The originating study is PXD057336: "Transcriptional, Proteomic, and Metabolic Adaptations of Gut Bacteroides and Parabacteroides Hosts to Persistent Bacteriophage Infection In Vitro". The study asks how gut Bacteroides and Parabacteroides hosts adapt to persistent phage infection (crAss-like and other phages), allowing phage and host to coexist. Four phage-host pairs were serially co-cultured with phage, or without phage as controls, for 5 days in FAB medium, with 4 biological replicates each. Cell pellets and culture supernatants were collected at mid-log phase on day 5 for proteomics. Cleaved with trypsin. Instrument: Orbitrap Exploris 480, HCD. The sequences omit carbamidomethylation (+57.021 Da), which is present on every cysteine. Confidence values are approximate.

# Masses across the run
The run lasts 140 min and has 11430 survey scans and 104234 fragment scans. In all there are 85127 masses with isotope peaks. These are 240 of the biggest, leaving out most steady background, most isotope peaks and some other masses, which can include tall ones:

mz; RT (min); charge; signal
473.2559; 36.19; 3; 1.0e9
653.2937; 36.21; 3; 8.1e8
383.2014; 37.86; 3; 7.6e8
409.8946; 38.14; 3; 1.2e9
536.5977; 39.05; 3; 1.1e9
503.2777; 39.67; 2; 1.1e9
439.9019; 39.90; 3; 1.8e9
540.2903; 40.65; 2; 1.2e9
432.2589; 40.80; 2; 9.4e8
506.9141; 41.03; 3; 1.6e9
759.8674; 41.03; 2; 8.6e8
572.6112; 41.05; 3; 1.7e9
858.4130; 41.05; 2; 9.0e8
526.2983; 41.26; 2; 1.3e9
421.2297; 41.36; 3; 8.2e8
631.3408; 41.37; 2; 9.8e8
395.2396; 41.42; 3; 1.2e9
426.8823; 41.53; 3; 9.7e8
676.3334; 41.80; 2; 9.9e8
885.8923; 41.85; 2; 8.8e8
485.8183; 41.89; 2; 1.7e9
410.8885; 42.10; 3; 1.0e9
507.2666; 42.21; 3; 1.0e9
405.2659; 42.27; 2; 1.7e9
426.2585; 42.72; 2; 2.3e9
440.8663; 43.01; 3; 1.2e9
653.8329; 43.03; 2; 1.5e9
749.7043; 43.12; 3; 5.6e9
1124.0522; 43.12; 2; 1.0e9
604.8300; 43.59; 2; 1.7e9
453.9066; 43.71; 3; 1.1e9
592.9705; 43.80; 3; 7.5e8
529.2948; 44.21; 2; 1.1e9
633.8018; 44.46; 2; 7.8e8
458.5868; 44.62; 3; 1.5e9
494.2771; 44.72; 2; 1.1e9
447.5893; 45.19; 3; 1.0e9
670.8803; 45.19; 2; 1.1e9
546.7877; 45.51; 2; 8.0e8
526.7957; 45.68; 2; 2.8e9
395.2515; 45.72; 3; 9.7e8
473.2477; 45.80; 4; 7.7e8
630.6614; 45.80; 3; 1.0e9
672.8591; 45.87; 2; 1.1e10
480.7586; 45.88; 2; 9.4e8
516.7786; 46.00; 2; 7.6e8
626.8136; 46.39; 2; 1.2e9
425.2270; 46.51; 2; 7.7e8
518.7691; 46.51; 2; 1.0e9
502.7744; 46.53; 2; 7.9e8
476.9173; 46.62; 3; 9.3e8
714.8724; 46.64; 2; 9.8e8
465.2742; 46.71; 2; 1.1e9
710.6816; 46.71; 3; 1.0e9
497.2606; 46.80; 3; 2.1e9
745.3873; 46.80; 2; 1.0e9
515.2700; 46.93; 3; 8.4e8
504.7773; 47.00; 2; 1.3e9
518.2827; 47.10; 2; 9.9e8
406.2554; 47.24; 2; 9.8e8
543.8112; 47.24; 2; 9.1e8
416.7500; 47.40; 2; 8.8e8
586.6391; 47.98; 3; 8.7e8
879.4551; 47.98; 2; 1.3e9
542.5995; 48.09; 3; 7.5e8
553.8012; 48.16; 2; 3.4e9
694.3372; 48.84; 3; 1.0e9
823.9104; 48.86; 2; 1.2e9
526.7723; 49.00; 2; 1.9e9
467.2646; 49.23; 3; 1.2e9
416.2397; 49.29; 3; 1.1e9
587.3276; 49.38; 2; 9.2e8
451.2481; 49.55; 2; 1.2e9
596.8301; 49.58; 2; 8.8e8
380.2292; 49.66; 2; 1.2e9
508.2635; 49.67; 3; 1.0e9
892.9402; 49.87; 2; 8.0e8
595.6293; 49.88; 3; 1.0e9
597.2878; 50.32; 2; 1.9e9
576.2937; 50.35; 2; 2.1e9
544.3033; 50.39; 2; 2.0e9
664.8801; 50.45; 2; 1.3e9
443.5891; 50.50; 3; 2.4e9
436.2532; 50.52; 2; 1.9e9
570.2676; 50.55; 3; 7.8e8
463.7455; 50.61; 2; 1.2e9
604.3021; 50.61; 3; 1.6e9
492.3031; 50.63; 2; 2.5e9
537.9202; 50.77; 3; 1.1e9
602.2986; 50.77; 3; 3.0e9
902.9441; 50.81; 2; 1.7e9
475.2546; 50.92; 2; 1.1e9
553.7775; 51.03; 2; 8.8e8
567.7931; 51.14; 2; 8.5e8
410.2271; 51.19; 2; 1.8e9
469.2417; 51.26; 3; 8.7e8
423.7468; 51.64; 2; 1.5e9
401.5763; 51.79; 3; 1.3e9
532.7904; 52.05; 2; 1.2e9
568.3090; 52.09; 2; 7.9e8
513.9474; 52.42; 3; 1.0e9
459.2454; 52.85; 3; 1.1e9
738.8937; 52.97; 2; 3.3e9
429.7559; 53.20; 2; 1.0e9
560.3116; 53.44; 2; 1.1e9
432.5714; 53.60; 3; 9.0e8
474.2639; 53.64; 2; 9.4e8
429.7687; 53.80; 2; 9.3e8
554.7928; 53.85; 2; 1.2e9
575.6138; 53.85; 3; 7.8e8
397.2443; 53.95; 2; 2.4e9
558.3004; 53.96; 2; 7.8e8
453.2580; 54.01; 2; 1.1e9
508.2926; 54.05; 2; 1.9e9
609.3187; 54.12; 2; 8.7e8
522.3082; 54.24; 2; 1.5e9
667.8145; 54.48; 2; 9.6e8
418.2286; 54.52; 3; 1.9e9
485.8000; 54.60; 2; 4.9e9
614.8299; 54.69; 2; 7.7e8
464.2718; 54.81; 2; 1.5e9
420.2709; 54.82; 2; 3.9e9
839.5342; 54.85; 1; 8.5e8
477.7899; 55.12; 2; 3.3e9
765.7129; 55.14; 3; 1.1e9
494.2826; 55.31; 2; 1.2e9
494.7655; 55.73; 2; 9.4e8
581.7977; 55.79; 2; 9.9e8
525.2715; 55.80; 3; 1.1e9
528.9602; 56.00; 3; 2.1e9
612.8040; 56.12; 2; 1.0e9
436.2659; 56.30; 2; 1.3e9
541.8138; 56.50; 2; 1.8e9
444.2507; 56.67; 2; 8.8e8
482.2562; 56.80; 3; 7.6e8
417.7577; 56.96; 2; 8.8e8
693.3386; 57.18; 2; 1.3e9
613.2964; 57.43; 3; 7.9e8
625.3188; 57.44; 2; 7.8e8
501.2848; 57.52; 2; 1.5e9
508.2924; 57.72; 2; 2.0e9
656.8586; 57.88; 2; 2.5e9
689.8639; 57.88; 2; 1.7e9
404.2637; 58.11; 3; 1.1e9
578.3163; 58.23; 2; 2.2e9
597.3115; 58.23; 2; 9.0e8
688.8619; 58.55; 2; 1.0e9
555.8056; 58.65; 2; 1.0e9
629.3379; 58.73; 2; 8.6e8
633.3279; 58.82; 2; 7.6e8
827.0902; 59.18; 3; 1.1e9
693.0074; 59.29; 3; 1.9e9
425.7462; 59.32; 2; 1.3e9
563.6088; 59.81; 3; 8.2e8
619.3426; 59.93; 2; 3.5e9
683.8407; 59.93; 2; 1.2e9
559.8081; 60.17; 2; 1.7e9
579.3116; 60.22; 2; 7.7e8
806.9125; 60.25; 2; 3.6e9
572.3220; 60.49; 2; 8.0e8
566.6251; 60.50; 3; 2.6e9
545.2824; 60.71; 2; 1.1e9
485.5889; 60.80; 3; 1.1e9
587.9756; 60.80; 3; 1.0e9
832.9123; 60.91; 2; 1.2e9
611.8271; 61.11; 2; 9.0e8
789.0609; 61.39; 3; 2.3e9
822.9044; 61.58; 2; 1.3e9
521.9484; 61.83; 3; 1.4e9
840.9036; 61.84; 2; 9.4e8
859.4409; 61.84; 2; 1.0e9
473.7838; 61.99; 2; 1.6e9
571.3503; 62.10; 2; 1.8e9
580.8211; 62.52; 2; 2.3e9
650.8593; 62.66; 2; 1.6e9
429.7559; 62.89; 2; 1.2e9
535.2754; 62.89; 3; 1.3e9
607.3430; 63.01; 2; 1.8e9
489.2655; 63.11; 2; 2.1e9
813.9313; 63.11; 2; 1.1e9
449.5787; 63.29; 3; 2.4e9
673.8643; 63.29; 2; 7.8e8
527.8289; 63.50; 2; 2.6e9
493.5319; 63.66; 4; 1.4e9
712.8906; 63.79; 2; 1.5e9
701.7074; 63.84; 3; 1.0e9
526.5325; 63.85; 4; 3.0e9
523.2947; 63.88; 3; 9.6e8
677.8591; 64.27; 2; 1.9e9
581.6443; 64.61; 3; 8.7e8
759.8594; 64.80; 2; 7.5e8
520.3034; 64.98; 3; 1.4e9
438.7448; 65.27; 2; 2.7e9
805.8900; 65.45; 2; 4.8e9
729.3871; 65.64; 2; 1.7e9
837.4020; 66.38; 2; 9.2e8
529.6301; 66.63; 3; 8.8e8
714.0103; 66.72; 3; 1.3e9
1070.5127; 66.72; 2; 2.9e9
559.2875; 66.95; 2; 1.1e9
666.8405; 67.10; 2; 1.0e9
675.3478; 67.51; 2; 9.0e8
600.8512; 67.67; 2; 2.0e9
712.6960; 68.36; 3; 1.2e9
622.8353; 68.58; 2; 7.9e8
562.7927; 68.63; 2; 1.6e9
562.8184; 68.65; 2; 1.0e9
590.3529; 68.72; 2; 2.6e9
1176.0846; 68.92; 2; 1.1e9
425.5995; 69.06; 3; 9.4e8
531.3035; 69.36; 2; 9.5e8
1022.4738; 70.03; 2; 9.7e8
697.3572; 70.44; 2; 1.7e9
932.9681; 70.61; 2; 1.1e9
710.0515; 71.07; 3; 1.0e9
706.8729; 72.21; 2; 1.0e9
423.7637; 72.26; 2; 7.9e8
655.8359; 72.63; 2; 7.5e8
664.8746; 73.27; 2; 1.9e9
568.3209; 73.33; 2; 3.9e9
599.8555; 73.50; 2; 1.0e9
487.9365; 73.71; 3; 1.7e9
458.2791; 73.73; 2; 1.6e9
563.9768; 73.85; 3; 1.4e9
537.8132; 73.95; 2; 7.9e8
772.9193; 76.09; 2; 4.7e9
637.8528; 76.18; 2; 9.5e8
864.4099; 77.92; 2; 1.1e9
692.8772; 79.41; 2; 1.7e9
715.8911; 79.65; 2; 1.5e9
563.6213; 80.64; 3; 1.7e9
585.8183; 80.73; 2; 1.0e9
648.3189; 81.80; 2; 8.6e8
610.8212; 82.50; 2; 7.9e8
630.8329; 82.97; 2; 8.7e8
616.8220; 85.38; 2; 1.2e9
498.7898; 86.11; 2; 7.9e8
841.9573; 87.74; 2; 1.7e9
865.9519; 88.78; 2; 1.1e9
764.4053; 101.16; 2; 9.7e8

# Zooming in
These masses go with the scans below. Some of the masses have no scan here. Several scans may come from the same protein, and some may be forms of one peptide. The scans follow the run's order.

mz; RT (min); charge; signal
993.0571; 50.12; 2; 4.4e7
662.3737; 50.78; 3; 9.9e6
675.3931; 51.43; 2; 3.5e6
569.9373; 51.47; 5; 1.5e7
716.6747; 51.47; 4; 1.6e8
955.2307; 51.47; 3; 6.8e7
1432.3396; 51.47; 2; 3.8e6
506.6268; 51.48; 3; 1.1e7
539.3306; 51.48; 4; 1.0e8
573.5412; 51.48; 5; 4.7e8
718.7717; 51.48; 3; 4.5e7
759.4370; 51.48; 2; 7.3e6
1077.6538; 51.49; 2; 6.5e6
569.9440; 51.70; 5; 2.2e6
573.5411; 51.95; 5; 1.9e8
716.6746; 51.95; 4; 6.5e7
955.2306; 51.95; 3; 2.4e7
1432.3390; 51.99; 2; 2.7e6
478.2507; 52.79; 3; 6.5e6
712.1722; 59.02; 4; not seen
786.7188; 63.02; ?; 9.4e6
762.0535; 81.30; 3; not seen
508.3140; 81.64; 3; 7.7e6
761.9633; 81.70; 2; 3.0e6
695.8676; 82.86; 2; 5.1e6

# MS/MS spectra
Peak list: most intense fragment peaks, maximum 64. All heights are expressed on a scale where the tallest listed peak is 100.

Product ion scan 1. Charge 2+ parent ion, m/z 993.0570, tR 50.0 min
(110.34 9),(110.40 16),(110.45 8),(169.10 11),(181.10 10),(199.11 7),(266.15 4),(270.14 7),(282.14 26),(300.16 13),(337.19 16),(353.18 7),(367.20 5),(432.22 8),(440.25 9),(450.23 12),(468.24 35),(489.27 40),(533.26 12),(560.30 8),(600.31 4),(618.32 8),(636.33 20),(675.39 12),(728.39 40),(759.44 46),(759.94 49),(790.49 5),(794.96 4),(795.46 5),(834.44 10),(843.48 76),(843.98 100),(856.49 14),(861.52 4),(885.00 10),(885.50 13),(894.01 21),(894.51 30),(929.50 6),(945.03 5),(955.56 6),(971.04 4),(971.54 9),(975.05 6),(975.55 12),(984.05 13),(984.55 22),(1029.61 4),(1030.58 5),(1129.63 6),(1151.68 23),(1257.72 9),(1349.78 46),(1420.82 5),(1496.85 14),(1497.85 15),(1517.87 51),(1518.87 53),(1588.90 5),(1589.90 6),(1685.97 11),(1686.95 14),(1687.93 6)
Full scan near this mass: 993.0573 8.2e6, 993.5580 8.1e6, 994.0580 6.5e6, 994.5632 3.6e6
Assignment: PTTPAPAPTPVVKPAAPSTGK
ID confidence: 0.99
From: Biotin carboxyl carrier protein of acetyl-CoA carboxylase (DWX27_04510, A0A412PGY8, Bacteroides intestinalis)
Fragment assignments: {"internal PA": 169.10, "b(2)-H2O": 181.10, "b(2)": 199.11, "internal PAP": 266.15, "internal TPA": 270.14, "b(3)-H2O": 282.14, "b(3)": 300.16, "internal PAPA": 337.19, "internal TPAP": 367.20, "a(5)": 440.25, "b(5)-H2O": 450.23, "b(5)": 468.24, "y(5)": 489.27, "y(6)": 560.30, "b(7)-H2O": 618.32, "b(7)": 636.33, "y(14)++": 675.39, "y(8)": 728.39, "y(16)++": 759.44, "y(16)++ isotope": 759.94, "y(17)++": 794.96, "y(17)++ isotope": 795.46, "b(9)": 834.44, "y(18)++": 843.48, "y(18)++ isotope": 843.98, "y(9)": 856.49, "y(19)-H2O++": 885.00, "y(19)-NH3++": 885.50, "y(19)++": 894.01, "y(19)++ isotope": 894.51, "y(10)": 955.56, "precursor-H2O++": 984.05, "precursor-H2O++ isotope": 984.55, "b(12)": 1129.63, "y(12)": 1151.68, "b(13)": 1257.72, "y(14)": 1349.78, "y(15)": 1420.82, "b(16)": 1496.85, "b(16) isotope": 1497.85, "y(16)": 1517.87, "y(16) isotope": 1518.87, "y(17)": 1588.90, "y(17) isotope": 1589.90, "y(18)": 1685.97}

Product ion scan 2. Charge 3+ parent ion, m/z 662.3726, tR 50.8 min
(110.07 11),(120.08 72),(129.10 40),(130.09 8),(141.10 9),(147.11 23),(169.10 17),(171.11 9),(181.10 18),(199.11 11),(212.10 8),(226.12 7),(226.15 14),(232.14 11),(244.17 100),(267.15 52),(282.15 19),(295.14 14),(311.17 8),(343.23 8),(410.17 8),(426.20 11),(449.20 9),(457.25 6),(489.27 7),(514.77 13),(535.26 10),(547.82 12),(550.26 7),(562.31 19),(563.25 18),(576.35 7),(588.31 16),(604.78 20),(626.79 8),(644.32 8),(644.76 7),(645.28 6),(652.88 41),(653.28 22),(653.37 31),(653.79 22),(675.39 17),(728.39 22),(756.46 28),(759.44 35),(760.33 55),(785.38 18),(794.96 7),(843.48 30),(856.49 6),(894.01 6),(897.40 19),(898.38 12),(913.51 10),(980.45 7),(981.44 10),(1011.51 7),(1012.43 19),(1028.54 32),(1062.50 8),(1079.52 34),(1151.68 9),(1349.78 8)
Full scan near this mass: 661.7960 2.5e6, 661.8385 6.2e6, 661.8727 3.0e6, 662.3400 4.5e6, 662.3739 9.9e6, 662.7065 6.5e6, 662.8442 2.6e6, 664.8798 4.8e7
The same neutral mass as scan 1, in a different charge state. Recurring here: that scan's y(9), y(12), y(14), y(14)++, y(16)++, y(17)++, y(18)++ and y(19)++.
Assignment: PTTPAPAPTPVVKPAAPSTGK
ID confidence: 0.99
From: Biotin carboxyl carrier protein of acetyl-CoA carboxylase (DWX27_04510, A0A412PGY8, Bacteroides intestinalis)
Fragment assignments: {"y(1)-H2O": 129.10, "y(1)-NH3": 130.09, "y(1)": 147.11, "a(2)": 171.11, "b(2)-H2O": 181.10, "b(2)": 199.11, "b(3)-H2O": 282.15, "y(5)": 489.27, "y(12)++": 576.35, "y(14)++": 675.39, "y(8)": 728.39, "y(16)++": 759.44, "y(17)++": 794.96, "y(18)++": 843.48, "y(9)": 856.49, "y(19)++": 894.01, "y(12)": 1151.68, "y(14)": 1349.78}

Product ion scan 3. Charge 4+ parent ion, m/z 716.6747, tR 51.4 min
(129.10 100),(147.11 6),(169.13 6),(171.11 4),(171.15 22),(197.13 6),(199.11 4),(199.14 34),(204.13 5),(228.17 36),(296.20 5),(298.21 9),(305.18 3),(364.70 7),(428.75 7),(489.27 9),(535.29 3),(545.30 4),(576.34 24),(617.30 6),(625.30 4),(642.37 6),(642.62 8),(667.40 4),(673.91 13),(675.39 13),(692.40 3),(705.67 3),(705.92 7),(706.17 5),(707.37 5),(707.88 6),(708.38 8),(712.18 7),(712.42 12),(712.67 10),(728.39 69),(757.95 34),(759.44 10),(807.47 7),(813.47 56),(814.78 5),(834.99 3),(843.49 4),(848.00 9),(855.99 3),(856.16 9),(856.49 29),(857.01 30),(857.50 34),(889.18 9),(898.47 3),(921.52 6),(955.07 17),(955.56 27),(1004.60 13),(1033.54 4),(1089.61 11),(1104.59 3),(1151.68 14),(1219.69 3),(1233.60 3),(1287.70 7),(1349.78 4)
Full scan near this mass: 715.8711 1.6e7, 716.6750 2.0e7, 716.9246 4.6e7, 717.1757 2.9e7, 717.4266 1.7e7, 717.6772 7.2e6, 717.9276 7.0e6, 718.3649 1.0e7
Compared with scan 1, this peptide measures about 878.57 Da heavier. Recurring here: that scan's y(8), y(9), y(10), y(12), y(14), y(14)++, y(16)++ and y(18)++.
Assignment: VVVKPVTRPTTPAPAPTPVVKPAAPSTGK
ID confidence: 0.99
From: Biotin carboxyl carrier protein of acetyl-CoA carboxylase (DWX27_04510, A0A412PGY8, Bacteroides intestinalis)
Fragment assignments: {"y(1)-H2O": 129.10, "y(1)": 147.11, "internal PV-CO": 169.13, "internal PT-CO": 171.11, "a(2)": 171.15, "internal PV": 197.13, "internal PT": 199.11, "b(2)": 199.14, "y(2)": 204.13, "internal VK": 228.17, "internal PVV": 296.20, "b(3)": 298.21, "y(3)": 305.18, "y(8)++": 364.70, "y(9)++": 428.75, "y(5)": 489.27, "internal PAPAPT": 535.29, "y(12)++": 576.34, "y(26)++++": 642.37, "y(26)++++ isotope": 642.62, "b(13)++": 673.91, "y(14)++": 675.39, "precursor-H2O++++": 712.18, "precursor-NH3++++": 712.42, "precursor-NH3++++ isotope": 712.67, "y(8)": 728.39, "b(15)++": 757.95, "y(16)++": 759.44, "y(25)+++": 813.47, "y(18)++": 843.49, "b(17)-H2O++": 848.00, "y(26)+++": 856.16, "y(9)": 856.49, "b(17)++": 857.01, "b(17)++ isotope": 857.50, "y(27)+++": 889.18, "b(19)++": 955.07, "y(10)": 955.56, "b(20)++": 1004.60, "y(12)": 1151.68, "y(25)++": 1219.69, "y(14)": 1349.78}

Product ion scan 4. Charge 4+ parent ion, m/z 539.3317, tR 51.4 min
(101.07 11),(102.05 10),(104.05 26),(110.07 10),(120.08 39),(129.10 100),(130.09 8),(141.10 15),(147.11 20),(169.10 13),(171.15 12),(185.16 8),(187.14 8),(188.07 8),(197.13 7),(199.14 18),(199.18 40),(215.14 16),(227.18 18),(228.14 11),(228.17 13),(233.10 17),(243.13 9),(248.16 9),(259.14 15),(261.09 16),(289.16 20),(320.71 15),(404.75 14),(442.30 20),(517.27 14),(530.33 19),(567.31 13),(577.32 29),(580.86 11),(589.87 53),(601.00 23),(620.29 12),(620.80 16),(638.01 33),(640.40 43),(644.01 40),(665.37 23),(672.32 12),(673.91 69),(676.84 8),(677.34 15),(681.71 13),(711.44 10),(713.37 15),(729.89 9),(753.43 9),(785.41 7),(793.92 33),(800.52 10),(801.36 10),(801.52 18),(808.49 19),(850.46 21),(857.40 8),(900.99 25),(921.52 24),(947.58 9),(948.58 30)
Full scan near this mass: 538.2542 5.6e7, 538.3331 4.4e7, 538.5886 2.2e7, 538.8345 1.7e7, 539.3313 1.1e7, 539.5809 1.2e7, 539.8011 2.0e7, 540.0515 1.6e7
Relative to scan 3, this peptide measures about 709.37 Da lighter. Shared peaks include that scan's b(2), b(13)++ and y(1). Moved by the same mass, divided by the ion's charge: that scan's y(12) to 442.30 (y(4) here), y(14) to 640.40 (y(6) here), y(14)++ to 320.71 (y(6)++ here), y(16)++ to 404.75 (y(8)++ here).
Assignment: VVVKPVTRPTTPAPAPTPVVK
ID confidence: 0.90
From: Biotin carboxyl carrier protein of acetyl-CoA carboxylase (DWX27_04510, A0A412PGY8, Bacteroides intestinalis)
Fragment assignments: {"y(1)-H2O": 129.10, "y(1)-NH3": 130.09, "y(1)": 147.11, "a(2)": 171.15, "b(2)": 199.14, "y(2)-H2O": 228.17, "y(6)++": 320.71, "y(8)++": 404.75, "y(4)": 442.30, "b(11)-H2O++": 580.86, "b(11)++": 589.87, "y(6)": 640.40, "b(13)++": 673.91, "y(7)": 711.44, "y(8)": 808.49}

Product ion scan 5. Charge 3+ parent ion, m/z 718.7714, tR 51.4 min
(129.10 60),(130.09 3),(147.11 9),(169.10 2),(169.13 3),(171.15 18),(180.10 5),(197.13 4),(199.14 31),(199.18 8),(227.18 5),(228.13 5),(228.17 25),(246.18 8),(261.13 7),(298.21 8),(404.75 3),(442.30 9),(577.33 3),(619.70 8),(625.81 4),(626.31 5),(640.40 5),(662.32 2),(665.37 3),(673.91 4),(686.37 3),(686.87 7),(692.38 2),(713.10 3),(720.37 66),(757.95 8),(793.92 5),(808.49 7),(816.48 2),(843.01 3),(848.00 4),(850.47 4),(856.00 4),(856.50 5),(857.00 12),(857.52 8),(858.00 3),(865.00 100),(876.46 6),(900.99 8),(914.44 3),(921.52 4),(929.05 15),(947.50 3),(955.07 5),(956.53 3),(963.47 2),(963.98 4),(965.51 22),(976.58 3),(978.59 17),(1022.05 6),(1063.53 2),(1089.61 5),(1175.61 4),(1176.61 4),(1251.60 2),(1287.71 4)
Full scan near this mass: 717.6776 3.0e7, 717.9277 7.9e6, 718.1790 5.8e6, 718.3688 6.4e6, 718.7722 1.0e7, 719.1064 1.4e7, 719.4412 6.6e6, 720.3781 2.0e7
The same neutral mass as scan 4, in a different charge state and at about the same time. Shared peaks include scan 4's b(2), b(13)++, y(1), y(4), y(6), y(8) and y(8)++.
Assignment: VVVKPVTRPTTPAPAPTPVVK
ID confidence: 0.99
From: Biotin carboxyl carrier protein of acetyl-CoA carboxylase (DWX27_04510, A0A412PGY8, Bacteroides intestinalis)
Fragment assignments: {"y(1)-H2O": 129.10, "y(1)-NH3": 130.09, "y(1)": 147.11, "internal PA": 169.10, "internal PV-CO": 169.13, "a(2)": 171.15, "internal PV": 197.13, "b(2)": 199.14, "y(2)-H2O": 228.17, "y(2)": 246.18, "b(3)": 298.21, "y(8)++": 404.75, "y(4)": 442.30, "y(18)+++": 619.70, "y(6)": 640.40, "b(13)++": 673.91, "b(15)++": 757.95, "y(8)": 808.49, "y(16)++": 816.48, "b(17)-H2O++": 848.00, "y(17)-H2O++": 856.00, "y(17)-H2O++ isotope": 856.50, "b(17)++": 857.00, "y(17)++": 865.00, "y(18)++": 929.05, "b(19)++": 955.07, "y(10)": 976.58, "y(19)++": 978.59}

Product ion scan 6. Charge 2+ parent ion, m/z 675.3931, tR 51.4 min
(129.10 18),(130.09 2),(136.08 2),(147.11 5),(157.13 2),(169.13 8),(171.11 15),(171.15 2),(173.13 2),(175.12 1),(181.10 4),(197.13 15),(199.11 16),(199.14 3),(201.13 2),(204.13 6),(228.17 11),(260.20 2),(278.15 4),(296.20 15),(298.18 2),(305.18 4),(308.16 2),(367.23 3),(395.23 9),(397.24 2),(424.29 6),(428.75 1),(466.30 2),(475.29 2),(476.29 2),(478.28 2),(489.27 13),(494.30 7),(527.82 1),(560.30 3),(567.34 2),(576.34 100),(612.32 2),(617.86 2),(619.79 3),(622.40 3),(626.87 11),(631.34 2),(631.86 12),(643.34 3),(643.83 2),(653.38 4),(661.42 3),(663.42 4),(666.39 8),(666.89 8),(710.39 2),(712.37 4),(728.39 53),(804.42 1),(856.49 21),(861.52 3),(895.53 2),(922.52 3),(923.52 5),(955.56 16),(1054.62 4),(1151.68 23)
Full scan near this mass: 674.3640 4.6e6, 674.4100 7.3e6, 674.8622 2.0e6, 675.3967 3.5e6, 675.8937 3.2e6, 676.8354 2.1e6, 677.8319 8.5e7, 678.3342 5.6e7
Relative to scan 2, the neutral mass is about 635.32 Da lighter. The peaks in common include that scan's b(2), y(1), y(5), y(8), y(9), y(12) and y(12)++.
Assignment: PTPVVKPAAPSTGK
ID confidence: 0.99
From: Biotin carboxyl carrier protein of acetyl-CoA carboxylase (DWX27_04510, A0A412PGY8, Bacteroides intestinalis)
Fragment assignments: {"y(1)-H2O": 129.10, "y(1)-NH3": 130.09, "y(1)": 147.11, "internal PV-CO": 169.13, "a(2)": 171.11, "internal VV-CO": 171.15, "b(2)-H2O": 181.10, "internal PV": 197.13, "b(2)": 199.11, "internal VV": 199.14, "y(2)": 204.13, "internal VK": 228.17, "b(3)-H2O": 278.15, "internal PVV": 296.20, "internal TPV": 298.18, "y(3)": 305.18, "a(4)": 367.23, "b(4)": 395.23, "internal TPVV": 397.24, "internal PVVK": 424.29, "y(9)++": 428.75, "a(5)": 466.30, "b(5)-H2O": 476.29, "y(10)++": 478.28, "y(5)": 489.27, "b(5)": 494.30, "y(11)++": 527.82, "y(6)": 560.30, "y(12)-H2O++": 567.34, "y(12)++": 576.34, "y(13)-H2O++": 617.86, "b(6)": 622.40, "y(13)++": 626.87, "y(7)": 631.34, "precursor-H2O++": 666.39, "precursor-H2O++ isotope": 666.89, "y(8)-H2O": 710.39, "y(8)": 728.39, "y(9)": 856.49, "b(9)": 861.52, "y(10)": 955.56, "y(11)": 1054.62, "y(12)": 1151.68}

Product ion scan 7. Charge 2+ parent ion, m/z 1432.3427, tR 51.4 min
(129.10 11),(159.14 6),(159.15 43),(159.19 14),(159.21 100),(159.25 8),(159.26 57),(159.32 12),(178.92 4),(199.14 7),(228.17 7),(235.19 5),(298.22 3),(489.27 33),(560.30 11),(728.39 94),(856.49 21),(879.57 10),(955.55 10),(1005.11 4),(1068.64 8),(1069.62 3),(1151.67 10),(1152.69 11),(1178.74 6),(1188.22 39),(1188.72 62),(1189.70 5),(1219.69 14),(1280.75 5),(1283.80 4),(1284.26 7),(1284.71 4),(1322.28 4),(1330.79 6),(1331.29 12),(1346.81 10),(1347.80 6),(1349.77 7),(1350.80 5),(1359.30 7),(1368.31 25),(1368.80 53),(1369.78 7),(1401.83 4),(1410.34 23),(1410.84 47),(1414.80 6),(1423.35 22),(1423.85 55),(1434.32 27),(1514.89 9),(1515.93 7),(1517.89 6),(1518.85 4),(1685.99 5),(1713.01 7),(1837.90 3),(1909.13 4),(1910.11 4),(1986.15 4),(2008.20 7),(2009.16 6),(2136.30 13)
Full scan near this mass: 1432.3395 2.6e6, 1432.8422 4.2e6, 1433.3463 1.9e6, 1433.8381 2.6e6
Same neutral mass as scan 3, at another charge and at about the same time. Shared peaks include scan 3's b(3), y(5), y(8), y(9), y(10), y(12), y(14) and y(25)++.
Assignment: VVVKPVTRPTTPAPAPTPVVKPAAPSTGK
ID confidence: 0.99
From: Biotin carboxyl carrier protein of acetyl-CoA carboxylase (DWX27_04510, A0A412PGY8, Bacteroides intestinalis)
Fragment assignments: {"y(1)-H2O": 129.10, "b(2)": 199.14, "internal VK": 228.17, "b(3)": 298.22, "y(5)": 489.27, "y(6)": 560.30, "y(8)": 728.39, "y(9)": 856.49, "b(8)": 879.57, "y(10)": 955.55, "b(21)++": 1068.64, "y(12)": 1151.67, "b(23)++": 1152.69, "b(11)": 1178.74, "b(24)++": 1188.22, "b(24)++ isotope": 1188.72, "y(25)++": 1219.69, "b(27)-NH3++": 1322.28, "b(27)++": 1330.79, "b(27)++ isotope": 1331.29, "b(13)": 1346.81, "y(14)": 1349.77, "b(28)++": 1359.30, "precursor-H2O++": 1423.35, "precursor-NH3++": 1423.85, "b(15)": 1514.89, "y(16)": 1517.89, "y(18)": 1685.99, "b(17)": 1713.01, "b(19)": 1909.13, "b(20)": 2008.20, "b(21)": 2136.30}

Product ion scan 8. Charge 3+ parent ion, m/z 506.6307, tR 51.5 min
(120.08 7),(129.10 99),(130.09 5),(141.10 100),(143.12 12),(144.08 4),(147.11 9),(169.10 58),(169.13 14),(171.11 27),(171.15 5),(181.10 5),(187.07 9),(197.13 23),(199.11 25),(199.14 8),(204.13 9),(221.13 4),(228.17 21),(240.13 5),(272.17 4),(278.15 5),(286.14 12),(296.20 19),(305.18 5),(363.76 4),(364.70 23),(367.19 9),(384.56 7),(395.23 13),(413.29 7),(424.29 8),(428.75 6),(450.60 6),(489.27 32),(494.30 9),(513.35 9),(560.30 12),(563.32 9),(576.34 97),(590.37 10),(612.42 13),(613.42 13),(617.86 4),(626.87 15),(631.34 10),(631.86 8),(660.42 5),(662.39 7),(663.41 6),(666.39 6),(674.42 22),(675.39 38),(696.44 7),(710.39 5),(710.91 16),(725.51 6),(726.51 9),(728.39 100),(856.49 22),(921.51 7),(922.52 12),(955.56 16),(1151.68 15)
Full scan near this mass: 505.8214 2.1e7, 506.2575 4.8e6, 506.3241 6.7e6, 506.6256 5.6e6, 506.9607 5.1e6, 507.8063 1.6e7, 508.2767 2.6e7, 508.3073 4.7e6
Compared with scan 6, this peptide measures about 168.10 Da heavier. The peaks in common include that scan's y(7), y(8), y(9), y(9)++, y(10), y(12), y(12)++ and y(13)++. Moved by the same mass: scan 6's b(4) to 563.32 (b(6) here), b(5) to 662.39 (b(7) here).
Assignment: PAPTPVVKPAAPSTGK
ID confidence: 0.99
From: Biotin carboxyl carrier protein of acetyl-CoA carboxylase (DWX27_04510, A0A412PGY8, Bacteroides intestinalis)
Fragment assignments: {"y(1)-H2O": 129.10, "y(1)-NH3": 130.09, "a(2)": 141.10, "y(1)": 147.11, "b(2)": 169.10, "internal PV-CO": 169.13, "internal PT-CO": 171.11, "internal VV-CO": 171.15, "internal PT-H2O": 181.10, "internal PV": 197.13, "internal PT": 199.11, "internal VV": 199.14, "y(2)": 204.13, "internal VK": 228.17, "internal PAA": 240.13, "internal PST": 286.14, "internal PVV": 296.20, "y(3)": 305.18, "y(8)++": 364.70, "internal PTPV": 395.23, "internal PVVK": 424.29, "y(9)++": 428.75, "y(14)+++": 450.60, "y(5)": 489.27, "internal PTPVV": 494.30, "y(6)": 560.30, "b(6)": 563.32, "y(12)++": 576.34, "y(13)-H2O++": 617.86, "y(13)++": 626.87, "y(7)": 631.34, "b(7)": 662.39, "y(14)-H2O++": 666.39, "y(14)++": 675.39, "y(8)-H2O": 710.39, "y(15)++": 710.91, "y(8)": 728.39, "y(9)": 856.49, "y(10)": 955.56, "y(12)": 1151.68}

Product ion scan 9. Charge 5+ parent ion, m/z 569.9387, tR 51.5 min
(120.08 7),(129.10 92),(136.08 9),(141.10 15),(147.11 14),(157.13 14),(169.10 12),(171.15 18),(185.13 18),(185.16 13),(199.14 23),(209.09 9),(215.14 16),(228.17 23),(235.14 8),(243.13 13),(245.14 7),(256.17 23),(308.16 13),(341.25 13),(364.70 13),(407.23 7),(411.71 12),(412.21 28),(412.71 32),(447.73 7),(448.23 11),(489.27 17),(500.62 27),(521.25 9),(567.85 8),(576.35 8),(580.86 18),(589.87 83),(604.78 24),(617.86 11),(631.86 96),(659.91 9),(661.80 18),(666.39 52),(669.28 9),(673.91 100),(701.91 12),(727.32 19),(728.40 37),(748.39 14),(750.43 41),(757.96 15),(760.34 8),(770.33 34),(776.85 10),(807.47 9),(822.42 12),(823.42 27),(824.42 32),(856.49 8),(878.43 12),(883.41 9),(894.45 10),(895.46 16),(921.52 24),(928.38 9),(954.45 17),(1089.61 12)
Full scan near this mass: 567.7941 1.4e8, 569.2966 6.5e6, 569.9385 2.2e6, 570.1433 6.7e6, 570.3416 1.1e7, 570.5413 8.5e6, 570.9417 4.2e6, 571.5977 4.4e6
Assignment: VVVKPVTRPTTPAPAPT(-h2o)PVVKPAAPSTGK
ID confidence: 0.40
From: Biotin carboxyl carrier protein of acetyl-CoA carboxylase (DWX27_04510, A0A412PGY8, Bacteroides intestinalis), if the peptide is right
Fragment assignments: {"y(1)-H2O": 129.10, "y(1)": 147.11, "a(2)": 171.15, "b(2)": 199.14, "y(5)++": 245.14, "y(8)++": 364.70, "y(5)": 489.27, "y(16)+++": 500.62, "y(12)++": 576.35, "b(11)-H2O++": 580.86, "b(11)++": 589.87, "y(13)++": 617.86, "y(14)++": 666.39, "b(13)++": 673.91, "y(15)++": 701.91, "y(8)": 728.40, "y(16)++": 750.43, "b(15)++": 757.96, "y(25)+++": 807.47, "y(9)": 856.49}

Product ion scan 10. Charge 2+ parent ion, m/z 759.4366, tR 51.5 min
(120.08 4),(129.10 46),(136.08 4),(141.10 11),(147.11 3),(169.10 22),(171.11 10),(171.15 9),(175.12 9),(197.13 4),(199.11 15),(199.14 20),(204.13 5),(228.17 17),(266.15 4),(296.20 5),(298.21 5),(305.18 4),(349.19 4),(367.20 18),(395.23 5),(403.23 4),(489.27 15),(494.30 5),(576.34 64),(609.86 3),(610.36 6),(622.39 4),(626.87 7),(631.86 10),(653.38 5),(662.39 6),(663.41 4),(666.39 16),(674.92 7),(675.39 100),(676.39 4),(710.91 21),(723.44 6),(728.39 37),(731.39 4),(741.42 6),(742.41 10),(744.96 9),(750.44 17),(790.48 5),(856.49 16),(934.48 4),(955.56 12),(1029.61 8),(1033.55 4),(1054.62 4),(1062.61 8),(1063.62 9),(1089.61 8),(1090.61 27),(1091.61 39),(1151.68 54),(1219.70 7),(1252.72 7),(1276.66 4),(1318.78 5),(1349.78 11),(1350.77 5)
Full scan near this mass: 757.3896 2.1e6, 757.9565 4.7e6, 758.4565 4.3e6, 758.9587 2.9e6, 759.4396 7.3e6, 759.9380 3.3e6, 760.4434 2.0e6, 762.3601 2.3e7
The same neutral mass as scan 8, at another charge and at about the same time. Shared peaks include that scan's y(8), y(9), y(10), y(12), y(12)++, y(13)++, y(14)++ and y(15)++.
Assignment: PAPTPVVKPAAPSTGK
ID confidence: 0.99
From: Biotin carboxyl carrier protein of acetyl-CoA carboxylase (DWX27_04510, A0A412PGY8, Bacteroides intestinalis)
Fragment assignments: {"y(1)-H2O": 129.10, "a(2)": 141.10, "y(1)": 147.11, "b(2)": 169.10, "internal PT-CO": 171.11, "internal VV-CO": 171.15, "internal PV": 197.13, "internal PT": 199.11, "internal VV": 199.14, "y(2)": 204.13, "internal VK": 228.17, "b(3)": 266.15, "internal PVV": 296.20, "y(3)": 305.18, "b(4)-H2O": 349.19, "b(4)": 367.20, "internal PTPV": 395.23, "y(5)": 489.27, "internal PTPVV": 494.30, "y(12)++": 576.34, "internal PTPVVK": 622.39, "y(13)++": 626.87, "b(7)": 662.39, "y(14)-H2O++": 666.39, "y(14)++": 675.39, "y(15)++": 710.91, "y(8)": 728.39, "precursor-H2O++": 750.44, "b(8)": 790.48, "y(9)": 856.49, "y(10)": 955.56, "b(11)": 1029.61, "y(11)": 1054.62, "y(12)": 1151.68, "y(13)": 1252.72, "y(14)": 1349.78}

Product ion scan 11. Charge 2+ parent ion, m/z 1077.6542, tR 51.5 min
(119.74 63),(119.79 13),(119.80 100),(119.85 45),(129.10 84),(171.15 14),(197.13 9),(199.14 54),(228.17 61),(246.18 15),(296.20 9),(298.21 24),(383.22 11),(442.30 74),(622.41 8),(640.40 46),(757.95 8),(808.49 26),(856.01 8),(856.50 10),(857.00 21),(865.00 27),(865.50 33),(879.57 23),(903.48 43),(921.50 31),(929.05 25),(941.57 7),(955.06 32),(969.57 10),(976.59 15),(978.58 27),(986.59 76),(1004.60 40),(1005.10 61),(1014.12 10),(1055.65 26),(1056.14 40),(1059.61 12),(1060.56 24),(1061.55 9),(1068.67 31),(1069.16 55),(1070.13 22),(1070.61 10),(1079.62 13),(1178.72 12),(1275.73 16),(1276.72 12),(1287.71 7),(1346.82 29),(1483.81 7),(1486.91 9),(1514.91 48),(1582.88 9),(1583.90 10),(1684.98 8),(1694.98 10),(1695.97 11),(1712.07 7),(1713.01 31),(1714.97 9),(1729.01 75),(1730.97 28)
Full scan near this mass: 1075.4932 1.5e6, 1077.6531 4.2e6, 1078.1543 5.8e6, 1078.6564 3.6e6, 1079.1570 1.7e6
The same neutral mass as scan 5, in a different charge state and at about the same time. Recurring here: scan 5's y(2), y(4), y(6), y(8), y(10), y(17)++, y(18)++ and y(19)++.
Assignment: VVVKPVTRPTTPAPAPTPVVK
ID confidence: 0.99
From: Biotin carboxyl carrier protein of acetyl-CoA carboxylase (DWX27_04510, A0A412PGY8, Bacteroides intestinalis)
Fragment assignments: {"y(1)-H2O": 129.10, "a(2)": 171.15, "internal PV": 197.13, "b(2)": 199.14, "y(2)-H2O": 228.17, "y(2)": 246.18, "internal PVV": 296.20, "b(3)": 298.21, "y(4)": 442.30, "y(6)": 640.40, "b(15)++": 757.95, "y(8)": 808.49, "y(17)-H2O++": 856.01, "y(17)-NH3++": 856.50, "b(17)++": 857.00, "y(17)++": 865.00, "y(17)++ isotope": 865.50, "b(8)": 879.57, "y(18)++": 929.05, "b(19)++": 955.06, "y(19)-H2O++": 969.57, "y(10)": 976.59, "y(19)++": 978.58, "b(20)++": 1004.60, "b(20)++ isotope": 1005.10, "y(11)-H2O": 1059.61, "precursor-NH3++": 1069.16, "b(11)": 1178.72, "y(13)": 1275.73, "b(13)": 1346.82, "a(15)": 1486.91, "b(15)": 1514.91, "b(17)-H2O": 1694.98, "b(17)-NH3": 1695.97, "b(17)": 1713.01, "y(17)": 1729.01}

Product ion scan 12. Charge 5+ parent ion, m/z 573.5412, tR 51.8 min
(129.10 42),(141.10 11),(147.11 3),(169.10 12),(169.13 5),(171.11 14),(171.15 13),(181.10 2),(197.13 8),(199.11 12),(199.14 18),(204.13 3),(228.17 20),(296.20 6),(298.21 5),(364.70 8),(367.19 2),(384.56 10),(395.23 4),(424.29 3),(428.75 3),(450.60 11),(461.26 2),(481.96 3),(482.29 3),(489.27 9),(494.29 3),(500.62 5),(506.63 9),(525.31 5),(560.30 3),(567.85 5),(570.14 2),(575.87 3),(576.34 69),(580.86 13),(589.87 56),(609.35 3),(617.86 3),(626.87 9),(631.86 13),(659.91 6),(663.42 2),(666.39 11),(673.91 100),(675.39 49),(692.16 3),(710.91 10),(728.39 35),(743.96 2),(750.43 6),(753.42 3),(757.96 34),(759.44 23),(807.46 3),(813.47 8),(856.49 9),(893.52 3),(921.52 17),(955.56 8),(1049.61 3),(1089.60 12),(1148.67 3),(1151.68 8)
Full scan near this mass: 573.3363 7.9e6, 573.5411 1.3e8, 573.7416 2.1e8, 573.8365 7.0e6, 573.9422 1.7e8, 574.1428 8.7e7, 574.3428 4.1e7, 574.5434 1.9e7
Same neutral mass as scan 3, in a different charge state and at about the same time. The peaks in common include scan 3's y(9), y(9)++, y(10), y(12), y(12)++, y(14)++, y(16)++ and y(25)+++.
Assignment: VVVKPVTRPTTPAPAPTPVVKPAAPSTGK
ID confidence: 0.99
From: Biotin carboxyl carrier protein of acetyl-CoA carboxylase (DWX27_04510, A0A412PGY8, Bacteroides intestinalis)
Fragment assignments: {"y(1)-H2O": 129.10, "internal PA-CO": 141.10, "y(1)": 147.11, "internal PA": 169.10, "internal PV-CO": 169.13, "internal PT-CO": 171.11, "a(2)": 171.15, "internal PT-H2O": 181.10, "internal PV": 197.13, "internal PT": 199.11, "b(2)": 199.14, "y(2)": 204.13, "internal VK": 228.17, "internal PVV": 296.20, "b(3)": 298.21, "y(8)++": 364.70, "y(12)+++": 384.56, "internal PTPV": 395.23, "internal VVKP": 424.29, "y(9)++": 428.75, "y(14)+++": 450.60, "b(14)+++": 481.96, "b(14)+++ isotope": 482.29, "y(5)": 489.27, "internal PTPVV": 494.29, "y(16)+++": 506.63, "y(6)": 560.30, "y(12)++": 576.34, "b(11)-H2O++": 580.86, "b(11)++": 589.87, "y(13)-H2O++": 617.86, "y(13)++": 626.87, "y(14)-H2O++": 666.39, "b(13)++": 673.91, "y(14)++": 675.39, "y(15)++": 710.91, "y(8)": 728.39, "y(16)-H2O++": 750.43, "b(15)++": 757.96, "y(16)++": 759.44, "y(25)+++": 813.47, "y(9)": 856.49, "y(10)": 955.56, "y(12)": 1151.68}

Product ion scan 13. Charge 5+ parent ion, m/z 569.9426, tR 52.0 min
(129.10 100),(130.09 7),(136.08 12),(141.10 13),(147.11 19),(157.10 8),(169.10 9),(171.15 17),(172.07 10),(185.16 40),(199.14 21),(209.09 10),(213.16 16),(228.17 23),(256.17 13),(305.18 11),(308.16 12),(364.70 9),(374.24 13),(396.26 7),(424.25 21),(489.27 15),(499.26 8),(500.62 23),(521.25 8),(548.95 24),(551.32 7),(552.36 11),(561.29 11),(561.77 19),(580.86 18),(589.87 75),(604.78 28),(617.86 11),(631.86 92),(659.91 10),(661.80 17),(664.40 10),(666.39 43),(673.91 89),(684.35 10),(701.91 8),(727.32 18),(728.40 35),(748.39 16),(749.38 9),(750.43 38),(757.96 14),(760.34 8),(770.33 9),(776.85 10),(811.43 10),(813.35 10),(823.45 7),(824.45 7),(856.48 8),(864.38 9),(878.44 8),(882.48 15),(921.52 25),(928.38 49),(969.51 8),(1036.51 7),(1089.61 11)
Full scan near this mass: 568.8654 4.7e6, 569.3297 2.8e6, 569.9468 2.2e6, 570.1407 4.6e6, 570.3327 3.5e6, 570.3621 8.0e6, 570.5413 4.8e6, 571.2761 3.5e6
Assignment: VVVKPVTRPTTPAPAPT(-h2o)PVVKPAAPSTGK
ID confidence: 0.35
From: Biotin carboxyl carrier protein of acetyl-CoA carboxylase (DWX27_04510, A0A412PGY8, Bacteroides intestinalis), if the peptide is right
Fragment assignments: {"y(1)-H2O": 129.10, "y(1)-NH3": 130.09, "y(1)": 147.11, "a(2)": 171.15, "b(2)": 199.14, "y(3)": 305.18, "y(8)++": 364.70, "internal VKPA": 396.26, "y(5)": 489.27, "y(16)+++": 500.62, "b(11)-H2O++": 580.86, "b(11)++": 589.87, "y(13)++": 617.86, "y(14)++": 666.39, "b(13)++": 673.91, "y(15)++": 701.91, "y(8)": 728.40, "y(16)++": 750.43, "b(15)++": 757.96}

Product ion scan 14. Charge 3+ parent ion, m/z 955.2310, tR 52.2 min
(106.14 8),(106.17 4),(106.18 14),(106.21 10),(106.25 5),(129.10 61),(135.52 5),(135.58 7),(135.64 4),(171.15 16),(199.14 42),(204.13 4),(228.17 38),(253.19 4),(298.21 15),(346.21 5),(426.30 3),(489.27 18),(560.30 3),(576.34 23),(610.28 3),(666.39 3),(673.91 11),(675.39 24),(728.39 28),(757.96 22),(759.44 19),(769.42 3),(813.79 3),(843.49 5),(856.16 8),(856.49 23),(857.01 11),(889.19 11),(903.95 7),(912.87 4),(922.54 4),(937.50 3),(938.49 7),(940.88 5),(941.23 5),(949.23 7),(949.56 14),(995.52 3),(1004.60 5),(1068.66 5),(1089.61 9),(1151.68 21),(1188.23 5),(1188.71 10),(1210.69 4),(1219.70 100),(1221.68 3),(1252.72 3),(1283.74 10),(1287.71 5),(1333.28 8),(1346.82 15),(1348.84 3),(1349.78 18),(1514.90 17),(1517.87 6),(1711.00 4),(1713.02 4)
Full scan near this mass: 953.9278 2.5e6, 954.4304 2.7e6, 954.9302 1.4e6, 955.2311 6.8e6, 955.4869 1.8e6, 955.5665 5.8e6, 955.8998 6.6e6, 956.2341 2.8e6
Same neutral mass as scan 7, in a different charge state. Shared peaks include that scan's y(5), y(6), y(8), y(9), y(12), y(14), y(16) and y(25)++.
Assignment: VVVKPVTRPTTPAPAPTPVVKPAAPSTGK
ID confidence: 0.90
From: Biotin carboxyl carrier protein of acetyl-CoA carboxylase (DWX27_04510, A0A412PGY8, Bacteroides intestinalis)
Fragment assignments: {"y(1)-H2O": 129.10, "a(2)": 171.15, "b(2)": 199.14, "y(2)": 204.13, "internal VK": 228.17, "b(3)": 298.21, "b(4)": 426.30, "y(5)": 489.27, "y(6)": 560.30, "y(12)++": 576.34, "y(14)-H2O++": 666.39, "b(13)++": 673.91, "y(14)++": 675.39, "y(8)": 728.39, "b(15)++": 757.96, "y(16)++": 759.44, "y(18)++": 843.49, "y(26)+++": 856.16, "y(9)": 856.49, "b(17)++": 857.01, "y(27)+++": 889.19, "precursor-H2O+++": 949.23, "precursor-NH3+++": 949.56, "b(20)++": 1004.60, "b(21)++": 1068.66, "y(12)": 1151.68, "b(24)++": 1188.23, "y(25)-H2O++": 1210.69, "y(25)++": 1219.70, "y(13)": 1252.72, "y(26)++": 1283.74, "y(27)++": 1333.28, "b(13)": 1346.82, "y(14)": 1349.78, "b(15)": 1514.90, "y(16)": 1517.87, "b(17)": 1713.02}

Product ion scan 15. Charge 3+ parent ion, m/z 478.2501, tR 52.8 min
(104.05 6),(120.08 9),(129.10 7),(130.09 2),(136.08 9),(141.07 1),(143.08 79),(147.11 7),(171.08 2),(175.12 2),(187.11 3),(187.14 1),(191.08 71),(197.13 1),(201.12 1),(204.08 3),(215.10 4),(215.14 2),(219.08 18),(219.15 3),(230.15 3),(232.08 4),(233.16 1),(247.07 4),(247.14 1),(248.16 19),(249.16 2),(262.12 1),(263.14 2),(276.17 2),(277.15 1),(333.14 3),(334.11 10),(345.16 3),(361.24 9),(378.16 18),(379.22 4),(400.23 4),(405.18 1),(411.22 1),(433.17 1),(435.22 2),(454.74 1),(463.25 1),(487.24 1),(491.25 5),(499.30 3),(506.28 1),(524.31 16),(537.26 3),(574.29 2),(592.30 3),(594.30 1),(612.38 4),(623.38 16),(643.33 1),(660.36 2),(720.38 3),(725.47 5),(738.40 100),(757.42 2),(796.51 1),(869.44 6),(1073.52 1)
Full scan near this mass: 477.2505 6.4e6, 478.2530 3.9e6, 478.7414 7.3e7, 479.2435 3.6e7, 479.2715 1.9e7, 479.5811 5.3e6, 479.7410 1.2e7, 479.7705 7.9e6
Assignment: VFITGSNAHMLSR
ID confidence: 0.90
From: ATP-binding protein (BILFYP9_02346, A0A6N2UZT4, Bacteroides intestinalis)
Fragment assignments: {"immonium M": 104.05, "immonium F": 120.08, "y(1)": 175.12, "a(2)": 219.15, "b(2)": 247.14, "y(4)": 506.28, "y(10)++": 537.26, "y(5)": 643.33, "y(10)": 1073.52}
Looks chimeric with: SMDVYITK [z=2] - y(1) 147.11, b(2) 219.08, y(2) 248.16, b(3) 334.11, y(3) 361.24, b(4) 433.17, y(4) 524.31, y(5) 623.38, y(6) 738.40, y(7) 869.44

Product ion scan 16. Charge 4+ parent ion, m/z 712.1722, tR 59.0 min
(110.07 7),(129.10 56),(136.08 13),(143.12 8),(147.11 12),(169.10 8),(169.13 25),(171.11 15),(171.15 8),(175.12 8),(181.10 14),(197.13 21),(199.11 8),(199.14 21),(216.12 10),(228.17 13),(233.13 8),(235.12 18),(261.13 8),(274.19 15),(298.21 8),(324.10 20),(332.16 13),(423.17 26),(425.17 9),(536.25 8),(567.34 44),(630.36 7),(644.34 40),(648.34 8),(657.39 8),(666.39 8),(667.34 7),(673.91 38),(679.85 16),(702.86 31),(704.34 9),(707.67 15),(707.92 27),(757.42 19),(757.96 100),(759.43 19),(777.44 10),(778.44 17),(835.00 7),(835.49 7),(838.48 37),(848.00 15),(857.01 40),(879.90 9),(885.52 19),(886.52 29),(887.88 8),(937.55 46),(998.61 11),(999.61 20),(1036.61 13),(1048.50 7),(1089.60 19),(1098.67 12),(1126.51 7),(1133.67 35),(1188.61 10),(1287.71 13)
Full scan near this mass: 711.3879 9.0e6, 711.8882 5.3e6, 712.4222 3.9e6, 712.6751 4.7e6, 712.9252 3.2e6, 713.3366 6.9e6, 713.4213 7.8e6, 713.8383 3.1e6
Assignment: VVVKPVTRPTTPAPAPTPVVKPAAPST(-h2o)GK
ID confidence: 0.20
Competing matches: VVVKPVTRPTTPAPAPTPVVKPAAPS(-h2o)TGK, probability 0.15
Same sequence; the site is what is uncertain.
From: Biotin carboxyl carrier protein of acetyl-CoA carboxylase (DWX27_04510, A0A412PGY8, Bacteroides intestinalis), if the peptide is right
Fragment assignments, taking the likeliest candidate: {"y(1)-H2O": 129.10, "y(1)": 147.11, "internal PA": 169.10, "internal PV-CO": 169.13, "internal PT-CO": 171.11, "a(2)": 171.15, "internal PT-H2O": 181.10, "internal PV": 197.13, "internal PT": 199.11, "b(2)": 199.14, "internal VK": 228.17, "b(3)": 298.21, "y(12)++": 567.34, "y(14)-H2O++": 657.39, "y(14)++": 666.39, "b(13)++": 673.91, "precursor-H2O++++": 707.67, "precursor-NH3++++": 707.92, "b(15)++": 757.96, "y(17)-NH3++": 777.44, "y(9)": 838.48, "b(17)-H2O++": 848.00, "b(17)++": 857.01, "y(10)": 937.55, "y(11)": 1036.61, "y(12)": 1133.67}

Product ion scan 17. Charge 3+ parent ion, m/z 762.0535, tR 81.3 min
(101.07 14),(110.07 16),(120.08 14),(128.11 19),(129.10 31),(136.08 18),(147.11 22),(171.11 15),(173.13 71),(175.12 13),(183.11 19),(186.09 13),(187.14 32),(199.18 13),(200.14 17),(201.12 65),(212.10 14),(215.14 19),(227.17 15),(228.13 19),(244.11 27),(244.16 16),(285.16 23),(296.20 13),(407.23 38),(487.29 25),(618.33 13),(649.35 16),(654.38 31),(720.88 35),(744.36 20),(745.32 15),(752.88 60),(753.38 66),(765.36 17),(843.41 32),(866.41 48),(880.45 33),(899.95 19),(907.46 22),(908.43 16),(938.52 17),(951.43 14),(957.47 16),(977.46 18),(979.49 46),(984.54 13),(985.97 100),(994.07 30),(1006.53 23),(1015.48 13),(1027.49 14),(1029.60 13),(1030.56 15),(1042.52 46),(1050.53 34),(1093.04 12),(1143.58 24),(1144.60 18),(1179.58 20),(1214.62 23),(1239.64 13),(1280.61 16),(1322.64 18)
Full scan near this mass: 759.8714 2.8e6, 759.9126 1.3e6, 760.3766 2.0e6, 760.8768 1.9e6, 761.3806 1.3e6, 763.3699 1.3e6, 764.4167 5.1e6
Assignment: VTIGDIDENIAHVEVNGTPYK
ID confidence: 0.99
From: Biotin carboxyl carrier protein of acetyl-CoA carboxylase (DWX27_04510, A0A412PGY8, Bacteroides intestinalis)
Fragment assignments: {"immonium H": 110.07, "y(1)-H2O": 129.10, "immonium Y": 136.08, "y(1)": 147.11, "internal IG": 171.11, "a(2)": 173.13, "b(2)-H2O": 183.11, "internal TI-CO": 187.14, "internal NI-CO": 200.14, "b(2)": 201.12, "internal TI": 215.14, "internal NI": 228.13, "b(3)-H2O": 296.20, "y(3)": 407.23, "b(8)": 843.41, "y(16)++": 899.95, "y(8)": 907.46, "b(9)": 957.47, "y(18)-NH3++": 977.46, "b(19)-NH3++": 979.49, "y(18)++": 985.97, "y(9)": 1006.53, "y(19)++": 1042.52, "y(20)++": 1093.04, "y(10)": 1143.58, "y(11)": 1214.62}

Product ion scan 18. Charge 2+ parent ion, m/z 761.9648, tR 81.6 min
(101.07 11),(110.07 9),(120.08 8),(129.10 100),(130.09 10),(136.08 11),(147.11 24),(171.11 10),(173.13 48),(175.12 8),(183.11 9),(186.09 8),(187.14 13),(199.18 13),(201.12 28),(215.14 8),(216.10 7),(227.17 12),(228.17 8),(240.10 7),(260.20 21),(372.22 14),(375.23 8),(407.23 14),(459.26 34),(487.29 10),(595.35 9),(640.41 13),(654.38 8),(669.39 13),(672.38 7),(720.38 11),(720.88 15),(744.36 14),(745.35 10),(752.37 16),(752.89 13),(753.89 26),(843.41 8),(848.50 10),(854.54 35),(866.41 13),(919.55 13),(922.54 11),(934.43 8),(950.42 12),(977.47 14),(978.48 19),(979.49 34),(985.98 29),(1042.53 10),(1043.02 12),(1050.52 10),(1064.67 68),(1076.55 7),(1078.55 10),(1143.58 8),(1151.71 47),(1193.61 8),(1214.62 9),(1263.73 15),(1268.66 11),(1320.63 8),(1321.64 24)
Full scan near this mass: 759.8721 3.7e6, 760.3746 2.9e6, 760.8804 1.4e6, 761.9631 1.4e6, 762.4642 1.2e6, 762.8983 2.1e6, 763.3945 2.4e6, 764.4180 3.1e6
Assignment: SGVKSPLPGVILDIK
ID confidence: 0.99
From: Biotin carboxyl carrier protein of acetyl-CoA carboxylase (DWX27_04510, A0A412PGY8, Bacteroides intestinalis)
Fragment assignments: {"y(1)-H2O": 129.10, "y(1)-NH3": 130.09, "y(1)": 147.11, "y(2)": 260.20, "b(4)": 372.22, "y(3)": 375.23, "b(5)": 459.26, "internal PGVILD": 595.35, "y(12)++": 640.41, "b(7)": 669.39, "y(8)": 854.54, "b(10)": 922.54, "y(10)": 1064.67, "y(11)": 1151.71, "b(13)": 1263.73}
Looks chimeric with: VTIGDIDENIAHVEVNGTPYK [z=3] - b(2) 201.12, y(3) 407.23, b(8) 843.41, y(10) 1143.58, y(11) 1214.62

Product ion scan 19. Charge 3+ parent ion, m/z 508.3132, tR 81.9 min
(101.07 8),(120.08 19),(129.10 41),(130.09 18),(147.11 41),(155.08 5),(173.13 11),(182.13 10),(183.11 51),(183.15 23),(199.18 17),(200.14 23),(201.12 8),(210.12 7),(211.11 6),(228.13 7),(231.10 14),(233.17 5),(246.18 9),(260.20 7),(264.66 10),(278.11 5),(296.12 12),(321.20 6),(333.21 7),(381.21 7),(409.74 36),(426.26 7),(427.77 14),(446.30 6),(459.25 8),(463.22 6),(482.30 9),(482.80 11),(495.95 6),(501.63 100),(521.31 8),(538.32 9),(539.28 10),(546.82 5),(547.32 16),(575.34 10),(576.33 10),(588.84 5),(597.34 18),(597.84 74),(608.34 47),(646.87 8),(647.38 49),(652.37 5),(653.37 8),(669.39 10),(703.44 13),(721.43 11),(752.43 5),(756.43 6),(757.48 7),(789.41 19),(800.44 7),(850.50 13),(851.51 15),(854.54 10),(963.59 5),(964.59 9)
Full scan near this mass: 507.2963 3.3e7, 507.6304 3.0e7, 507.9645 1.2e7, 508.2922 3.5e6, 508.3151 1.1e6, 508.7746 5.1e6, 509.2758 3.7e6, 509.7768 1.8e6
The same neutral mass as scan 18, at another charge and at about the same time. Shared peaks include scan 18's b(5), b(7), y(1), y(2) and y(8).
Assignment: SGVKSPLPGVILDIK
ID confidence: 0.90
From: Biotin carboxyl carrier protein of acetyl-CoA carboxylase (DWX27_04510, A0A412PGY8, Bacteroides intestinalis)
Fragment assignments: {"y(1)-H2O": 129.10, "y(1)-NH3": 130.09, "y(1)": 147.11, "y(2)": 260.20, "y(8)++": 427.77, "b(5)": 459.25, "b(6)-NH3": 539.28, "b(7)-NH3": 652.37, "b(7)": 669.39, "y(7)": 757.48, "y(8)": 854.54}
Looks chimeric with: QVVTELFKEISVK [z=3] - b(2) 228.13, y(2) 246.18, y(3) 333.21, y(4) 446.30, y(5) 575.34, y(6) 703.44, y(7) 850.50, y(8) 963.59

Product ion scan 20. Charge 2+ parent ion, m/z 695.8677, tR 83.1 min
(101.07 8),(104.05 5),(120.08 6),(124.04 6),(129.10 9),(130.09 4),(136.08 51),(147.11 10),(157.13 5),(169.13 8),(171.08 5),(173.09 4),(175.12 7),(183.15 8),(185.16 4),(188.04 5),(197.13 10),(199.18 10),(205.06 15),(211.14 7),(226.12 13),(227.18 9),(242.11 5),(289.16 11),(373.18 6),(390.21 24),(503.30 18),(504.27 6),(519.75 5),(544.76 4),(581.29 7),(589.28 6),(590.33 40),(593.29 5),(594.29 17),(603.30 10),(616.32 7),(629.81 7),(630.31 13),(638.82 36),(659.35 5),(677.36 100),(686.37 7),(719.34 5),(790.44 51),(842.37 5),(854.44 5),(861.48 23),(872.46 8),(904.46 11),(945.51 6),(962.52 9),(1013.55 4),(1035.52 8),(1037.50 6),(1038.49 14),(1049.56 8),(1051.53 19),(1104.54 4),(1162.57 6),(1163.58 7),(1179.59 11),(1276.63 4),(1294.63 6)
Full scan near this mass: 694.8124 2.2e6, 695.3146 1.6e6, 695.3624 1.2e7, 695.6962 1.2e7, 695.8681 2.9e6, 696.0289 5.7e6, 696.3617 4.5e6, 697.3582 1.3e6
Assignment: none found

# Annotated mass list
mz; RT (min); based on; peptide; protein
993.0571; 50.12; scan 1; PTTPAPAPTPVVKPAAPSTGK; Biotin carboxyl carrier protein of acetyl-CoA carboxylase (A0A412PGY8)
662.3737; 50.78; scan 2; PTTPAPAPTPVVKPAAPSTGK; Biotin carboxyl carrier protein of acetyl-CoA carboxylase (A0A412PGY8)
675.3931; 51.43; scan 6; PTPVVKPAAPSTGK; Biotin carboxyl carrier protein of acetyl-CoA carboxylase (A0A412PGY8)
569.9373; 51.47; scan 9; VVVKPVTRPTTPAPAPT(-h2o)PVVKPAAPSTGK (only a guess); Biotin carboxyl carrier protein of acetyl-CoA carboxylase (A0A412PGY8), if the peptide is right
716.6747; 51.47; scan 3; VVVKPVTRPTTPAPAPTPVVKPAAPSTGK; Biotin carboxyl carrier protein of acetyl-CoA carboxylase (A0A412PGY8)
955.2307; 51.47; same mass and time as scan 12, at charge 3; VVVKPVTRPTTPAPAPTPVVKPAAPSTGK; Biotin carboxyl carrier protein of acetyl-CoA carboxylase (A0A412PGY8)
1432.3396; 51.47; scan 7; VVVKPVTRPTTPAPAPTPVVKPAAPSTGK; Biotin carboxyl carrier protein of acetyl-CoA carboxylase (A0A412PGY8)
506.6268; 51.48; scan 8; PAPTPVVKPAAPSTGK; Biotin carboxyl carrier protein of acetyl-CoA carboxylase (A0A412PGY8)
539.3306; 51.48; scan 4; VVVKPVTRPTTPAPAPTPVVK; Biotin carboxyl carrier protein of acetyl-CoA carboxylase (A0A412PGY8)
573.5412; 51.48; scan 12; VVVKPVTRPTTPAPAPTPVVKPAAPSTGK; Biotin carboxyl carrier protein of acetyl-CoA carboxylase (A0A412PGY8)
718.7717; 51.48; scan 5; VVVKPVTRPTTPAPAPTPVVK; Biotin carboxyl carrier protein of acetyl-CoA carboxylase (A0A412PGY8)
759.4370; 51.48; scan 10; PAPTPVVKPAAPSTGK; Biotin carboxyl carrier protein of acetyl-CoA carboxylase (A0A412PGY8)
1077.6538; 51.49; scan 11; VVVKPVTRPTTPAPAPTPVVK; Biotin carboxyl carrier protein of acetyl-CoA carboxylase (A0A412PGY8)
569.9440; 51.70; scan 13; VVVKPVTRPTTPAPAPT(-h2o)PVVKPAAPSTGK (only a guess); Biotin carboxyl carrier protein of acetyl-CoA carboxylase (A0A412PGY8), if the peptide is right
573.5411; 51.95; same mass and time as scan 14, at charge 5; VVVKPVTRPTTPAPAPTPVVKPAAPSTGK; Biotin carboxyl carrier protein of acetyl-CoA carboxylase (A0A412PGY8)
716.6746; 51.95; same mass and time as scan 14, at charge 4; VVVKPVTRPTTPAPAPTPVVKPAAPSTGK; Biotin carboxyl carrier protein of acetyl-CoA carboxylase (A0A412PGY8)
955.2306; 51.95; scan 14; VVVKPVTRPTTPAPAPTPVVKPAAPSTGK; Biotin carboxyl carrier protein of acetyl-CoA carboxylase (A0A412PGY8)
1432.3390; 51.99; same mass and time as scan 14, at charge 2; VVVKPVTRPTTPAPAPTPVVKPAAPSTGK; Biotin carboxyl carrier protein of acetyl-CoA carboxylase (A0A412PGY8)
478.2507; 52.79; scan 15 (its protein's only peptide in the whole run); VFITGSNAHMLSR; ATP-binding protein (A0A6N2UZT4) (rests on one peptide)
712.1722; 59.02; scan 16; VVVKPVTRPTTPAPAPTPVVKPAAPST(-h2o)GK (only a guess); Biotin carboxyl carrier protein of acetyl-CoA carboxylase (A0A412PGY8), if the peptide is right
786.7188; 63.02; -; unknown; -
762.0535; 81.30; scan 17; VTIGDIDENIAHVEVNGTPYK; Biotin carboxyl carrier protein of acetyl-CoA carboxylase (A0A412PGY8)
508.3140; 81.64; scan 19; SGVKSPLPGVILDIK; Biotin carboxyl carrier protein of acetyl-CoA carboxylase (A0A412PGY8)
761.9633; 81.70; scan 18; SGVKSPLPGVILDIK; Biotin carboxyl carrier protein of acetyl-CoA carboxylase (A0A412PGY8)
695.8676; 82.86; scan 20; unknown; -

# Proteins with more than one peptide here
- Scans 1, 2, 3, 4, 5, 6, 7, 8, 10, 11, 12, 14, 17, 18 and 19: 7 peptides of Biotin carboxyl carrier protein of acetyl-CoA carboxylase (DWX27_04510, A0A412PGY8, Bacteroides intestinalis). These scans cover residues 15-35 and 44-87 of its 141 residues. Scans 9, 13 and 16 may belong here too.